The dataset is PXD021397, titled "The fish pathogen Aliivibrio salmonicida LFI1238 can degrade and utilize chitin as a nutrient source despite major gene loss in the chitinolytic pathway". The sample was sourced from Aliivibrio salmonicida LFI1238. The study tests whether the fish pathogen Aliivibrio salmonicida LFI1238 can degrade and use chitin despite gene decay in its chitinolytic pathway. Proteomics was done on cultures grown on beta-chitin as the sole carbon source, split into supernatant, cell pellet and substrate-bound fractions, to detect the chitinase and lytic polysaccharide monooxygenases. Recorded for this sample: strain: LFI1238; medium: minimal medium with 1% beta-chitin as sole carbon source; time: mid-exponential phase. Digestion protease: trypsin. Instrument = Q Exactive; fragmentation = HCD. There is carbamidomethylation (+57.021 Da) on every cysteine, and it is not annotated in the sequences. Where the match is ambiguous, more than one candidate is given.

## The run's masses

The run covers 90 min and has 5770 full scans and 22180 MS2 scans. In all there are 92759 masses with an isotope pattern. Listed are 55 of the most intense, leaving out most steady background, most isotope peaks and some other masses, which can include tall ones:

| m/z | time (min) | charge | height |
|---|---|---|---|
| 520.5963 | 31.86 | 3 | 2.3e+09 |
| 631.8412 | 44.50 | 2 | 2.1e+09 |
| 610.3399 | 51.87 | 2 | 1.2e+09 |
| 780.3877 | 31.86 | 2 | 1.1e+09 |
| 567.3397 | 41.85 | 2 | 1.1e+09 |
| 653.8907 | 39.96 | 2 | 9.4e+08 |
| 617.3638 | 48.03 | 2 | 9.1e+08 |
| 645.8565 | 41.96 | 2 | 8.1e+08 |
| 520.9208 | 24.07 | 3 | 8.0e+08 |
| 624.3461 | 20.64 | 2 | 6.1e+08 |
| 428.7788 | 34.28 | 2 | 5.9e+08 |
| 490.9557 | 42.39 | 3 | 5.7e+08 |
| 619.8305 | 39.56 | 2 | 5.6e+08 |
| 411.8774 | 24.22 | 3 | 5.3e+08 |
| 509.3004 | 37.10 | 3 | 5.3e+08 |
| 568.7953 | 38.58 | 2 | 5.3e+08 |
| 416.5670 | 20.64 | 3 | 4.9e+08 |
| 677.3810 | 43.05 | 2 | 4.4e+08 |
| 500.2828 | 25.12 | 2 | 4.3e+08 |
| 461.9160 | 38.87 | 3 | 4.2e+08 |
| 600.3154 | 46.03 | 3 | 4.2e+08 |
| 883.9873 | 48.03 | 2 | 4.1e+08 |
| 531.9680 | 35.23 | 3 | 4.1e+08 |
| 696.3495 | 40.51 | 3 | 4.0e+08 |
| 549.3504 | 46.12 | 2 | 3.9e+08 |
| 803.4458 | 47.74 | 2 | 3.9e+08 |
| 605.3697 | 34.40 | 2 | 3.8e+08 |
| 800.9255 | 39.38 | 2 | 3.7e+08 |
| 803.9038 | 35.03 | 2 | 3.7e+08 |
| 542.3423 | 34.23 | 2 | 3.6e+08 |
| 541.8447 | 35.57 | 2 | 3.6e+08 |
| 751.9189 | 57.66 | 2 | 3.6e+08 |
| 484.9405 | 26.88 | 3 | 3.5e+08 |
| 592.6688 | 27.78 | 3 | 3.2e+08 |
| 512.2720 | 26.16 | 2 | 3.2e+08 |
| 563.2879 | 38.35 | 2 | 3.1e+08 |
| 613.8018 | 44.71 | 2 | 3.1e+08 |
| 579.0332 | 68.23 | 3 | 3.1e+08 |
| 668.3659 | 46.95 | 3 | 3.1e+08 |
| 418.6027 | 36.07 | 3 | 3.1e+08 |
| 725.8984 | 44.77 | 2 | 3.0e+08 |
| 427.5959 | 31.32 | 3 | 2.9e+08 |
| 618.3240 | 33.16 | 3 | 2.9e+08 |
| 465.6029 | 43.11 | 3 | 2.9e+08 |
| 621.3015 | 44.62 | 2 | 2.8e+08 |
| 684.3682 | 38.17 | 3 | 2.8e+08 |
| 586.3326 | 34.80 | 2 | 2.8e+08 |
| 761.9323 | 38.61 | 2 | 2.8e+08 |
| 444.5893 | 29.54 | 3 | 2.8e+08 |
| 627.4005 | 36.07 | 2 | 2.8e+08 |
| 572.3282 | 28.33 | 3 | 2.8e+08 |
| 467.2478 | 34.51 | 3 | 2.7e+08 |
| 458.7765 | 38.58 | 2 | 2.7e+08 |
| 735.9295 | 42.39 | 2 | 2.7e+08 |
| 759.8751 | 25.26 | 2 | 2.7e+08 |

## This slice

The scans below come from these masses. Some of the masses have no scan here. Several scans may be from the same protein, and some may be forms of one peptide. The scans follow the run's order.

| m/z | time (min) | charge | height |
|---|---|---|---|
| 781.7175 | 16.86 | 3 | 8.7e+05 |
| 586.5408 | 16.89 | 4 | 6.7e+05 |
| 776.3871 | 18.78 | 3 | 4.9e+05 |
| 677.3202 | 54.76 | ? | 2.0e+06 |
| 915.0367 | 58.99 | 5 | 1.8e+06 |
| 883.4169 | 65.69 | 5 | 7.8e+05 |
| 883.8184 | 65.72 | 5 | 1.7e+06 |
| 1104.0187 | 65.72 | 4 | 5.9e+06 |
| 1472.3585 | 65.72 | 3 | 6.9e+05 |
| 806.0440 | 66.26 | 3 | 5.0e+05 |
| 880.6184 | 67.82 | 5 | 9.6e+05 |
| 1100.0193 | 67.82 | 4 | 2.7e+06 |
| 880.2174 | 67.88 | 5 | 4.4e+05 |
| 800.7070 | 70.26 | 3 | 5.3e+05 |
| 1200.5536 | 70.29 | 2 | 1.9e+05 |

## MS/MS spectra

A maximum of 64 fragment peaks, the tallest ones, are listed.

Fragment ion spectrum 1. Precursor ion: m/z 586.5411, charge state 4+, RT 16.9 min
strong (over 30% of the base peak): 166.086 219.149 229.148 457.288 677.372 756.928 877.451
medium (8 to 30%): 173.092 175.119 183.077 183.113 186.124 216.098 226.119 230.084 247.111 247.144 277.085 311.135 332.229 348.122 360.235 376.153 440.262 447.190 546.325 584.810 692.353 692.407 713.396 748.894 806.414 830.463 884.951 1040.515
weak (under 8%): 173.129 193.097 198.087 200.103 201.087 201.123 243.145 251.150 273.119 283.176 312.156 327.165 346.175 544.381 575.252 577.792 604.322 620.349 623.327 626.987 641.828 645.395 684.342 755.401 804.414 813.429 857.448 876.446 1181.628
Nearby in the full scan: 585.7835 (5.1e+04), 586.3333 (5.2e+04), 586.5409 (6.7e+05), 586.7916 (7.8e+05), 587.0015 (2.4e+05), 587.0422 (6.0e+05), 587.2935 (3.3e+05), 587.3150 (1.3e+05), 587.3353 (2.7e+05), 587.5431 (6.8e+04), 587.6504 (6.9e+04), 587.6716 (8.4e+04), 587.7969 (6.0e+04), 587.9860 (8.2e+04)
Fragment ions: 175.119 = y1; 360.235 = y3; 457.288 = y4; 229.148 = y4++; 620.349 = y5; 677.372 = y6; 806.414 = y7; 877.451 = y8; 1040.515 = y9; 584.810 = y10++; 641.828 = y11++; 692.353 = y12++; 748.894 = y13++; 884.951 = y16++; 247.111 = b2; 376.153 = b3; 447.190 = b4; 575.252 = b5; 440.262 = y4-NH3; 804.414 = y14-NH3++; 876.446 = y16-NH3++; 183.113 = b2-CH4SO; 312.156 = b3-CH4SO; 173.092 = internal EA-CO; 183.077 = internal EA-H2O; 186.124 = internal GK; 198.087 = internal SQ-H2O; 200.103 = internal AQ; 201.087 = internal EA; 216.098 = internal SQ; 243.145 = internal NK; 273.119 = internal QGS; 277.085 = internal M(+15.99)E; 283.176 = internal PGK; 348.122 = internal M(+15.99)EA
Peptide: VM(+15.99)EAQGSQLTNKYAEGYPGKR
Reliability: 99%
Also possible: none found
Protein: Serine hydroxymethyltransferase (glyA, B6EHX0)

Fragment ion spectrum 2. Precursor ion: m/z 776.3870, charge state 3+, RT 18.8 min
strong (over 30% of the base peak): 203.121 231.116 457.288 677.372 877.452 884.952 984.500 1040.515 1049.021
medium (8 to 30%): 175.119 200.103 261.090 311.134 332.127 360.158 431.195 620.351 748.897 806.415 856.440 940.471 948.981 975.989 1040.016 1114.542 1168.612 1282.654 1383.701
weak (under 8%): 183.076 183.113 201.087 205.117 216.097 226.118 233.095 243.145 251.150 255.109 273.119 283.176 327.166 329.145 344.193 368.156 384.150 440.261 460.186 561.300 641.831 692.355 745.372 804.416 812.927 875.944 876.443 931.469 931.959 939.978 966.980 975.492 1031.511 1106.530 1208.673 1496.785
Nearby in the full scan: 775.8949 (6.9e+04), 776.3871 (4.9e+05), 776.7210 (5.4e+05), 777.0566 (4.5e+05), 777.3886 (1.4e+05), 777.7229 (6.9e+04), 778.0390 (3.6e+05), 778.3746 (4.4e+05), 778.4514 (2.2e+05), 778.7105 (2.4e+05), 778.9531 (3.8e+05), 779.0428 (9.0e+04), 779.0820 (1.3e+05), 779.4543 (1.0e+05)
Against scan 1, the neutral mass is about 16.00 Da lighter. The peaks in common include scan 1's y6, y7, y8, y9, y11++, y12++, y13++ and y16++. Moved by the same mass: that scan's b2 to 231.116, b3 to 360.158, b4 to 431.195.
Fragment ions: 175.119 = y1; 457.288 = y4; 620.351 = y5; 677.372 = y6; 806.415 = y7; 877.452 = y8; 1040.515 = y9; 1168.612 = y10; 1282.654 = y11; 641.831 = y11++; 1383.701 = y12; 692.355 = y12++; 1496.785 = y13; 748.897 = y13++; 812.927 = y14++; 856.440 = y15++; 884.952 = y16++; 948.981 = y17++; 984.500 = y18++; 1049.021 = y19++; 1114.542 = y20++; 231.116 = b2; 360.158 = b3; 431.195 = b4; 440.261 = y4-NH3; 804.416 = y14-NH3++; 875.944 = y16-H2O++; 876.443 = y16-NH3++; 939.978 = y17-H2O++; 940.471 = y17-NH3++; 975.492 = y18-H2O++; 975.989 = y18-NH3++; 1040.016 = y19-H2O++; 203.121 = a2; 183.076 = internal EA-H2O; 200.103 = internal AQ; 201.087 = internal EA; 216.097 = internal SQ; 233.095 = internal ME-CO; 243.145 = internal NK; 255.109 = internal QGS-H2O; 261.090 = internal ME; 273.119 = internal QGS; 283.176 = internal PGK; 311.134 = internal EAQ-H2O; 329.145 = internal EAQ; 332.127 = internal MEA; 344.193 = internal TNK; 460.186 = internal MEAQ
Peptide: VMEAQGSQLTNKYAEGYPGKR
Reliability: 99%
Also possible: none found
Protein: Serine hydroxymethyltransferase (glyA, B6EHX0)

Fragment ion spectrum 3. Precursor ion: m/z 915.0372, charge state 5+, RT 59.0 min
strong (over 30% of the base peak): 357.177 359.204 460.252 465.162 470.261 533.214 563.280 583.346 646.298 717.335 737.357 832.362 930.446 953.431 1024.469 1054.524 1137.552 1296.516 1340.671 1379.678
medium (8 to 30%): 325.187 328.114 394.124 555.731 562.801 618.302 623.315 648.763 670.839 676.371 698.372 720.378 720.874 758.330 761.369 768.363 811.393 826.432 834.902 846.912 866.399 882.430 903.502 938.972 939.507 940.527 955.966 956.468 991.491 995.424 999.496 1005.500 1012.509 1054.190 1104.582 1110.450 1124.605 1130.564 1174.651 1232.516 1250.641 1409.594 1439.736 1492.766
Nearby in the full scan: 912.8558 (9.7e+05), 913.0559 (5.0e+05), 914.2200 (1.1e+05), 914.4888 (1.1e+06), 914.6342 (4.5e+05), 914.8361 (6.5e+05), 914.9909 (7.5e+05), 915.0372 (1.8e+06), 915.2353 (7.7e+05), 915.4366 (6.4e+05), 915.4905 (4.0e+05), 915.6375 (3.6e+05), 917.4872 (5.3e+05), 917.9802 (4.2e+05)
Fragment ions: 359.204 = y3; 460.252 = y4; 623.315 = y5; 737.357 = y6; 866.399 = y7; 953.431 = y8; 1024.469 = y9; 1137.552 = y10; 1250.641 = y11; 1379.678 = y12; 1492.766 = y13; 1054.190 = y27+++; 533.214 = b4; 646.298 = b5; 717.335 = b6; 832.362 = b7; 995.424 = b8; 1110.450 = b9; 555.731 = b9++; 1296.516 = b11; 648.763 = b11++; 1409.594 = b12; 768.363 = b7-CH4SO; 1232.516 = b11-CH4SO; 618.302 = a5; 394.124 = internal DYD; 465.162 = internal ADYD; 1054.524 = y27+++ iso1
Peptide: RDM(+15.99)NIADYDADLFAAIQEETVRQEEHIELIASENYTSPR selected as M+2
Reliability: 95%
Also possible: none found
Protein: Serine hydroxymethyltransferase (glyA, B6EHX0)

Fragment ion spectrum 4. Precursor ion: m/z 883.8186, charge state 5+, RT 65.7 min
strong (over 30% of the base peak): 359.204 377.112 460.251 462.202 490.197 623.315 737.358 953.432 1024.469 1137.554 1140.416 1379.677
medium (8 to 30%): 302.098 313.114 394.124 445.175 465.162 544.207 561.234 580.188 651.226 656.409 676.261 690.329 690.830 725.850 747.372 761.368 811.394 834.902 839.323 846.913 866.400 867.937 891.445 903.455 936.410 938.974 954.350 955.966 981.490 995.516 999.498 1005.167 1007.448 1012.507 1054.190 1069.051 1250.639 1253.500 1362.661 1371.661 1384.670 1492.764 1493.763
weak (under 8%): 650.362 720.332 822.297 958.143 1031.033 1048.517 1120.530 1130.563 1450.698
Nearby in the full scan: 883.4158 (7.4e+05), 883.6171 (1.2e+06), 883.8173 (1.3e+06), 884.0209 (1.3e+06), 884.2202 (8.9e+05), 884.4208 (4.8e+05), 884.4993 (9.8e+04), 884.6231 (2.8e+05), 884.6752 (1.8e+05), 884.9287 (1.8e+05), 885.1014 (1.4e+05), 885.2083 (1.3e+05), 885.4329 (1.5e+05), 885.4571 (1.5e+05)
Fragment ions: 359.204 = y3; 460.251 = y4; 623.315 = y5; 737.358 = y6; 866.400 = y7; 953.432 = y8; 1024.469 = y9; 1137.554 = y10; 1250.639 = y11; 1379.677 = y12; 1492.764 = y13; 981.490 = y25+++; 1005.167 = y26+++; 1054.190 = y27+++; 377.112 = b3; 490.197 = b4; 561.234 = b5; 676.261 = b6; 839.323 = b7; 954.350 = b8; 1140.416 = b10; 1253.500 = b11; 720.332 = y6-NH3; 936.410 = y8-NH3; 1007.448 = y9-NH3; 1120.530 = y10-NH3; 1362.661 = y12-NH3; 313.114 = b3-CH4SO; 544.207 = b5-NH3; 822.297 = b7-NH3; 462.202 = a4; 302.098 = internal DAD; 394.124 = internal DYD; 465.162 = internal ADYD; 1493.763 = y13 iso1
Peptide: DM(+15.99)NIADYDADLFAAIQEETVRQEEHIELIASENYTSPR selected as M+2
Reliability: 98%
Also possible: none found
Protein: Serine hydroxymethyltransferase (glyA, B6EHX0)

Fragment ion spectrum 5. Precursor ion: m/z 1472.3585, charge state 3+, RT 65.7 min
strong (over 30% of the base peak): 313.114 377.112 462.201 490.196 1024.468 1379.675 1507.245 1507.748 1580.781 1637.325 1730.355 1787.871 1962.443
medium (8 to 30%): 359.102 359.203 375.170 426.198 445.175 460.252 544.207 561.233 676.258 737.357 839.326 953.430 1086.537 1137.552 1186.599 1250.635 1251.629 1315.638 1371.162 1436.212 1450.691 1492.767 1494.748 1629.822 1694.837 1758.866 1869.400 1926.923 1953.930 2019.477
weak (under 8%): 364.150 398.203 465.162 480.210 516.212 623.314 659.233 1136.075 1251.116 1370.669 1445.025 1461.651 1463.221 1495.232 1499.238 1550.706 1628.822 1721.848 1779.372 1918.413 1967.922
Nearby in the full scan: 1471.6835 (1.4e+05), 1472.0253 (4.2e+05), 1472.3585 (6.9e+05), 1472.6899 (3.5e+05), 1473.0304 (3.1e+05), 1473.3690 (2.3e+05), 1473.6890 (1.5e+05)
Fragment ions: 359.203 = y3; 460.252 = y4; 623.314 = y5; 737.357 = y6; 953.430 = y8; 1024.468 = y9; 1137.552 = y10; 1250.635 = y11; 1379.675 = y12; 1492.767 = y13; 1629.822 = y14; 1758.866 = y15; 1086.537 = y18++; 1136.075 = y19++; 1186.599 = y20++; 1251.116 = y21++; 1315.638 = y22++; 1436.212 = y24++; 1507.245 = y26++; 1580.781 = y27++; 1637.325 = y28++; 1694.837 = y29++; 1730.355 = y30++; 1787.871 = y31++; 1869.400 = y32++; 1926.923 = y33++; 1962.443 = y34++; 377.112 = b3; 490.196 = b4; 561.233 = b5; 676.258 = b6; 839.326 = b7; 1370.669 = y23-H2O++; 1371.162 = y23-NH3++; 1463.221 = y25-NH3++; 1628.822 = y28-NH3++; 1721.848 = y30-NH3++; 1918.413 = y33-NH3++; 1953.930 = y34-NH3++; 313.114 = b3-CH4SO; 359.102 = b3-H2O; 426.198 = b4-CH4SO; 544.207 = b5-NH3; 659.233 = b6-NH3; 462.201 = a4; 375.170 = internal M(+15.99)NI; 465.162 = internal ADYD; 1251.629 = y11 iso1; 1507.748 = y26++ iso1
Peptide: DM(+15.99)NIADYDADLFAAIQEETVRQEEHIELIASENYTSPR selected as M+2
Reliability: 99%
Also possible: none found
Protein: Serine hydroxymethyltransferase (glyA, B6EHX0)

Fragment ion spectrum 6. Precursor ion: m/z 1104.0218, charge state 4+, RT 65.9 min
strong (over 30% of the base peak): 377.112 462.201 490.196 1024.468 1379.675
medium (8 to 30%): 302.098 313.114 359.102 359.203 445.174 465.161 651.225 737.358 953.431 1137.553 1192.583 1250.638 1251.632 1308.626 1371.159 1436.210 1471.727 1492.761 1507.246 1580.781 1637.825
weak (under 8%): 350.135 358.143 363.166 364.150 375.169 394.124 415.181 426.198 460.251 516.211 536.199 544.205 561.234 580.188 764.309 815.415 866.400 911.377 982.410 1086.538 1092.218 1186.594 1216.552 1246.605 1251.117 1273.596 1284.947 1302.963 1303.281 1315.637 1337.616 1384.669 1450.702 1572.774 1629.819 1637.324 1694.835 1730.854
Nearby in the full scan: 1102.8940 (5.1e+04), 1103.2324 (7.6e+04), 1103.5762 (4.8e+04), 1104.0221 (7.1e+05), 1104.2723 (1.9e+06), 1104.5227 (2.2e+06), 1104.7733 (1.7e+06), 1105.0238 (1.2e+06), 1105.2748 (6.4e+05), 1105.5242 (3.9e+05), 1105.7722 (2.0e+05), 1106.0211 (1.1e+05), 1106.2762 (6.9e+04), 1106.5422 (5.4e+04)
Fragment ions: 359.203 = y3; 460.251 = y4; 737.358 = y6; 866.400 = y7; 953.431 = y8; 1024.468 = y9; 1137.553 = y10; 1250.638 = y11; 1379.675 = y12; 1492.761 = y13; 1629.819 = y14; 815.415 = y14++; 1086.538 = y18++; 1186.594 = y20++; 1251.117 = y21++; 1315.637 = y22++; 1436.210 = y24++; 1471.727 = y25++; 1507.246 = y26++; 1580.781 = y27++; 1637.324 = y28++; 1694.835 = y29++; 1246.605 = y32+++; 1284.947 = y33+++; 1308.626 = y34+++; 377.112 = b3; 490.196 = b4; 561.234 = b5; 1371.159 = y23-NH3++; 313.114 = b3-CH4SO; 359.102 = b3-H2O; 426.198 = b4-CH4SO; 544.205 = b5-NH3; 462.201 = a4; 302.098 = internal DAD; 350.135 = internal ADY; 375.169 = internal M(+15.99)NI; 394.124 = internal DYD; 415.181 = internal DADL; 465.161 = internal ADYD; 1251.632 = y11 iso1; 1637.825 = y28++ iso1
Peptide: DM(+15.99)NIADYDADLFAAIQEETVRQEEHIELIASENYTSPR
Reliability: 99%
Also possible: none found
Protein: Serine hydroxymethyltransferase (glyA, B6EHX0)

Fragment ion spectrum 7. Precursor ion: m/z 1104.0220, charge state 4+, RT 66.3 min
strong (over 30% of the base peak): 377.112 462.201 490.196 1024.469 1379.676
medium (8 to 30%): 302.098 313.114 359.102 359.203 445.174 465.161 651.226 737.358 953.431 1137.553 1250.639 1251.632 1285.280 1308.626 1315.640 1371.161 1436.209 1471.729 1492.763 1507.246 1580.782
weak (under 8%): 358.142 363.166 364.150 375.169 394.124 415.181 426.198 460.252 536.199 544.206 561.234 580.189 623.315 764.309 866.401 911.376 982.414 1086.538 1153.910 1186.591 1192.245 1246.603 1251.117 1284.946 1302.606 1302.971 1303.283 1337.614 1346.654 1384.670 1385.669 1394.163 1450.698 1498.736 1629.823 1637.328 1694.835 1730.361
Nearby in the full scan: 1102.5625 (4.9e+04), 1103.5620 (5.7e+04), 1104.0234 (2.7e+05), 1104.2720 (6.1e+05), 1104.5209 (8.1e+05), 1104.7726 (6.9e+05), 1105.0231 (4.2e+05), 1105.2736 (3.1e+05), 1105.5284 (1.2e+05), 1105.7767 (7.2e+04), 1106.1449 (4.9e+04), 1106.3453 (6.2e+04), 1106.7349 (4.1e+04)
The same precursor as scan 6 and at about the same time. Recurring here: scan 6's y25++, y26++, y27++, y28++, y29++, y32+++, y33+++ and y34+++.
Fragment ions: 359.203 = y3; 460.252 = y4; 623.315 = y5; 737.358 = y6; 866.401 = y7; 953.431 = y8; 1024.469 = y9; 1137.553 = y10; 1250.639 = y11; 1379.676 = y12; 1492.763 = y13; 1629.823 = y14; 1086.538 = y18++; 1186.591 = y20++; 1251.117 = y21++; 1315.640 = y22++; 1436.209 = y24++; 1471.729 = y25++; 1507.246 = y26++; 1580.782 = y27++; 1637.328 = y28++; 1694.835 = y29++; 1730.361 = y30++; 1153.910 = y30+++; 1192.245 = y31+++; 1246.603 = y32+++; 1284.946 = y33+++; 1308.626 = y34+++; 377.112 = b3; 490.196 = b4; 561.234 = b5; 1371.161 = y23-NH3++; 1498.736 = y26-NH3++; 313.114 = b3-CH4SO; 359.102 = b3-H2O; 426.198 = b4-CH4SO; 544.206 = b5-NH3; 462.201 = a4; 302.098 = internal DAD; 375.169 = internal M(+15.99)NI; 394.124 = internal DYD; 415.181 = internal DADL; 465.161 = internal ADYD; 1251.632 = y11 iso1; 1285.280 = y33+++ iso1
Peptide: DM(+15.99)NIADYDADLFAAIQEETVRQEEHIELIASENYTSPR
Reliability: 99%
Also possible: none found
Protein: Serine hydroxymethyltransferase (glyA, B6EHX0)

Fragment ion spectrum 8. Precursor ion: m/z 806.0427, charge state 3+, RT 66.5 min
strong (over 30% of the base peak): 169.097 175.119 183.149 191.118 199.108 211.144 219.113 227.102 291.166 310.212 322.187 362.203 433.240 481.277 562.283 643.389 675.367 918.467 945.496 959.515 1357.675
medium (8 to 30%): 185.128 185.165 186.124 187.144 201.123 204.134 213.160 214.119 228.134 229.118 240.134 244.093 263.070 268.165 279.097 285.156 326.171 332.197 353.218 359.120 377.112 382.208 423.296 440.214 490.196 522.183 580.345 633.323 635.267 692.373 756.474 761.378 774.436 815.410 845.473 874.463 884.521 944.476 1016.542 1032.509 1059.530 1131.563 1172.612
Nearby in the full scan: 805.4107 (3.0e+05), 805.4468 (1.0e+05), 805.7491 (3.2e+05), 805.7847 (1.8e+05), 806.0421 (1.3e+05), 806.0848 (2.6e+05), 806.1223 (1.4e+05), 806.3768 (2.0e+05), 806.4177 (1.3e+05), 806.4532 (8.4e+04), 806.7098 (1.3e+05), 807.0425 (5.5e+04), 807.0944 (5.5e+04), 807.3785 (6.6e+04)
Fragment ions: 175.119 = y1; 633.323 = y5; 761.378 = y6; 874.463 = y7; 945.496 = y8; 1016.542 = y9; 263.070 = b2; 377.112 = b3; 490.196 = b4
Peptide: DM(+15.99)NIADYDADLFAAIQEETVR
Reliability: 90%
Also possible: none found
Protein: Serine hydroxymethyltransferase (glyA, B6EHX0)
Further peaks fit a co-eluting peptide: YDQDIPLVIPEVNPEALADFR (3+), giving 279.097 = b2; 322.187 = y2; 522.183 = b4; 635.267 = b5; 692.373 = y6; 918.467 = y8; 944.476 = b8; 1032.509 = y9; 1357.675 = y12

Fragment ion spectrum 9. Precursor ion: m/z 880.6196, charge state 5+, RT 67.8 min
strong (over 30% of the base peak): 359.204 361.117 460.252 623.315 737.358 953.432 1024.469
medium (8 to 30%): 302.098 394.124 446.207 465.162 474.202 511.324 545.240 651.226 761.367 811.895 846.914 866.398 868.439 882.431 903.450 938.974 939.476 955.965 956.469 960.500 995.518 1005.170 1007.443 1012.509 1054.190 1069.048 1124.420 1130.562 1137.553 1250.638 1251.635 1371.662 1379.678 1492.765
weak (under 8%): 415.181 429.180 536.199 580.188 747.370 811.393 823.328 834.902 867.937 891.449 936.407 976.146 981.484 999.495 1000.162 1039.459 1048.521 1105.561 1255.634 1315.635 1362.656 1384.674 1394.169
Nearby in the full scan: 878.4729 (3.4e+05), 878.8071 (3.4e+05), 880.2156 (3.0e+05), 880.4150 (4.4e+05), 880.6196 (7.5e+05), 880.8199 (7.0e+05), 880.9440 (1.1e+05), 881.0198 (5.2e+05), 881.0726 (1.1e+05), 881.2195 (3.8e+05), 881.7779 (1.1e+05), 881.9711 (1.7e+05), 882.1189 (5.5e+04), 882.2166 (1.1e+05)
Fragment ions: 359.204 = y3; 460.252 = y4; 623.315 = y5; 737.358 = y6; 866.398 = y7; 953.432 = y8; 1024.469 = y9; 1137.553 = y10; 1250.638 = y11; 1379.678 = y12; 1492.765 = y13; 1315.635 = y22++; 981.484 = y25+++; 1005.170 = y26+++; 1054.190 = y27+++; 361.117 = b3; 474.202 = b4; 545.240 = b5; 823.328 = b7; 1124.420 = b10; 936.407 = y8-NH3; 1007.443 = y9-NH3; 1362.656 = y12-NH3; 446.207 = a4; 302.098 = internal DAD; 394.124 = internal DYD; 415.181 = internal DADL; 465.162 = internal ADYD; 1251.635 = y11 iso1
Peptide: DMNIADYDADLFAAIQEETVRQEEHIELIASENYTSPR selected as M+2
Reliability: 98%
Also possible: none found
Protein: Serine hydroxymethyltransferase (glyA, B6EHX0)

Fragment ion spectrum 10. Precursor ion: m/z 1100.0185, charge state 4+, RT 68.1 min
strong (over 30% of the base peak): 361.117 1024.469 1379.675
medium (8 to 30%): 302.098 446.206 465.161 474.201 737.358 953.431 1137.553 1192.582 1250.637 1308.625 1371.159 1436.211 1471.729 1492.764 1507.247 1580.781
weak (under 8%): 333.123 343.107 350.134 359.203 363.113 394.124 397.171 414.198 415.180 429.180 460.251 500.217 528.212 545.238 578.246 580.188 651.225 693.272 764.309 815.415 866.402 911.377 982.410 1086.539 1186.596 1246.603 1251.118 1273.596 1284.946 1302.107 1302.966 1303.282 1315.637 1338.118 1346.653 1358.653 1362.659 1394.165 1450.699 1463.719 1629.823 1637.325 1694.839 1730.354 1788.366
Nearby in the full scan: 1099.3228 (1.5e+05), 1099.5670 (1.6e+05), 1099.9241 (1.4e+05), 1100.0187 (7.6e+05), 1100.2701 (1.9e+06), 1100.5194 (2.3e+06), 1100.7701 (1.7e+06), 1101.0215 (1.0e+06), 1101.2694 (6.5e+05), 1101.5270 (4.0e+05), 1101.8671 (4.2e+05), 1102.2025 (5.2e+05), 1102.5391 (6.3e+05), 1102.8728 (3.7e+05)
Compared with scan 6, the neutral mass is about 16.01 Da lighter. The peaks in common include scan 6's y25++, y26++, y27++, y28++, y29++, y32+++, y33+++ and y34+++.
Fragment ions: 359.203 = y3; 460.251 = y4; 737.358 = y6; 866.402 = y7; 953.431 = y8; 1024.469 = y9; 1137.553 = y10; 1250.637 = y11; 1379.675 = y12; 1492.764 = y13; 1629.823 = y14; 815.415 = y14++; 1086.539 = y18++; 1186.596 = y20++; 1251.118 = y21++; 1315.637 = y22++; 1436.211 = y24++; 1471.729 = y25++; 1507.247 = y26++; 1580.781 = y27++; 1637.325 = y28++; 1694.839 = y29++; 1730.354 = y30++; 1246.603 = y32+++; 1284.946 = y33+++; 1308.625 = y34+++; 361.117 = b3; 474.201 = b4; 545.238 = b5; 1362.659 = y12-NH3; 1371.159 = y23-NH3++; 343.107 = b3-H2O; 528.212 = b5-NH3; 333.123 = a3; 446.206 = a4; 302.098 = internal DAD; 350.134 = internal ADY; 394.124 = internal DYD; 414.198 = internal NIAD; 415.180 = internal DADL; 465.161 = internal ADYD
Peptide: DMNIADYDADLFAAIQEETVRQEEHIELIASENYTSPR
Reliability: 99%
Also possible: none found
Protein: Serine hydroxymethyltransferase (glyA, B6EHX0)

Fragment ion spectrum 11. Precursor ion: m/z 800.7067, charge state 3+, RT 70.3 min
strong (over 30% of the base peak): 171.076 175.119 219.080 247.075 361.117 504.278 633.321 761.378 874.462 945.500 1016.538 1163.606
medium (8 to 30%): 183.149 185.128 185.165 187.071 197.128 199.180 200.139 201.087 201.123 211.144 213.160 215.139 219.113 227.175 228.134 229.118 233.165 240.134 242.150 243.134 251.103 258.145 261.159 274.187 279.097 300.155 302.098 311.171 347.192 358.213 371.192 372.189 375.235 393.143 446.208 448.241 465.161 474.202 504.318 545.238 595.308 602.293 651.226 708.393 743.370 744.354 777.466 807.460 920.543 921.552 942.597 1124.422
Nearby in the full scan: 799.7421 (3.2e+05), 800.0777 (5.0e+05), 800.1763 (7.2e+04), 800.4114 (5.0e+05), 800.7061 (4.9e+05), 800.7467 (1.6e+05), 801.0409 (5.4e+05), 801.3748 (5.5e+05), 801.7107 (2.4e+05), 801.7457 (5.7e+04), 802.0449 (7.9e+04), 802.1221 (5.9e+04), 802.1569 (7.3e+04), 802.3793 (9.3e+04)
Against scan 8, the neutral mass is about 16.01 Da lighter. Recurring here: that scan's y1, y5, y6, y7, y8 and y9.
Fragment ions: 175.119 = y1; 274.187 = y2; 375.235 = y3; 504.278 = y4; 633.321 = y5; 761.378 = y6; 874.462 = y7; 945.500 = y8; 1016.538 = y9; 1163.606 = y10; 247.075 = b2; 361.117 = b3; 474.202 = b4; 545.238 = b5; 1124.422 = b10; 743.370 = y6-H2O; 744.354 = y6-NH3; 372.189 = y6-H2O++; 219.080 = a2; 446.208 = a4; 185.128 = internal IA; 187.071 = internal AD; 200.139 = internal NI-CO; 201.123 = internal TV; 219.113 = internal FA; 228.134 = internal NI; 229.118 = internal DL; 233.165 = internal LF-CO; 242.150 = internal IQ; 251.103 = internal DY-CO; 261.159 = internal LF; 279.097 = internal DY; 300.155 = internal IAD; 302.098 = internal DAD; 371.192 = internal IQE; 465.161 = internal ADYD
Peptide: DMNIADYDADLFAAIQEETVR
Reliability: 99%
Also possible: none found
Protein: Serine hydroxymethyltransferase (glyA, B6EHX0)

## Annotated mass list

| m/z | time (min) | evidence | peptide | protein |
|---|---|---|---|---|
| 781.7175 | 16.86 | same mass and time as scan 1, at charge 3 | VM(+15.99)EAQGSQLTNKYAEGYPGKR | glyA |
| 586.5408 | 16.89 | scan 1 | VM(+15.99)EAQGSQLTNKYAEGYPGKR | glyA |
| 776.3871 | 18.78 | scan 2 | VMEAQGSQLTNKYAEGYPGKR | glyA |
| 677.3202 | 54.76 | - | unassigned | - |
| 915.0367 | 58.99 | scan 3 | RDM(+15.99)NIADYDADLFAAIQEETVRQEEHIELIASENYTSPR selected as M+2 | glyA |
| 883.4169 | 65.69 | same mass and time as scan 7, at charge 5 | DM(+15.99)NIADYDADLFAAIQEETVRQEEHIELIASENYTSPR | glyA |
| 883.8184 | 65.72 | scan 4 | DM(+15.99)NIADYDADLFAAIQEETVRQEEHIELIASENYTSPR selected as M+2 | glyA |
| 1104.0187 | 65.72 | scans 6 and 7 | DM(+15.99)NIADYDADLFAAIQEETVRQEEHIELIASENYTSPR | glyA |
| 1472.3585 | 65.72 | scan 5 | DM(+15.99)NIADYDADLFAAIQEETVRQEEHIELIASENYTSPR selected as M+2 | glyA |
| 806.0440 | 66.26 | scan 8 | DM(+15.99)NIADYDADLFAAIQEETVR | glyA |
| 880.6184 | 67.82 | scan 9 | DMNIADYDADLFAAIQEETVRQEEHIELIASENYTSPR selected as M+2 | glyA |
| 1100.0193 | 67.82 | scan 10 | DMNIADYDADLFAAIQEETVRQEEHIELIASENYTSPR | glyA |
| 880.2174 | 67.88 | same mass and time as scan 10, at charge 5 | DMNIADYDADLFAAIQEETVRQEEHIELIASENYTSPR | glyA |
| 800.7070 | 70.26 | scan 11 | DMNIADYDADLFAAIQEETVR | glyA |
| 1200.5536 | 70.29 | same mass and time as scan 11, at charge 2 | DMNIADYDADLFAAIQEETVR | glyA |

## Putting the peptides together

- Scans 1, 2, 3, 4, 5, 6, 7, 8, 9, 10 and 11: 4 peptides of Serine hydroxymethyltransferase (glyA, B6EHX0). These scans cover residues 4-63 of its 416 residues.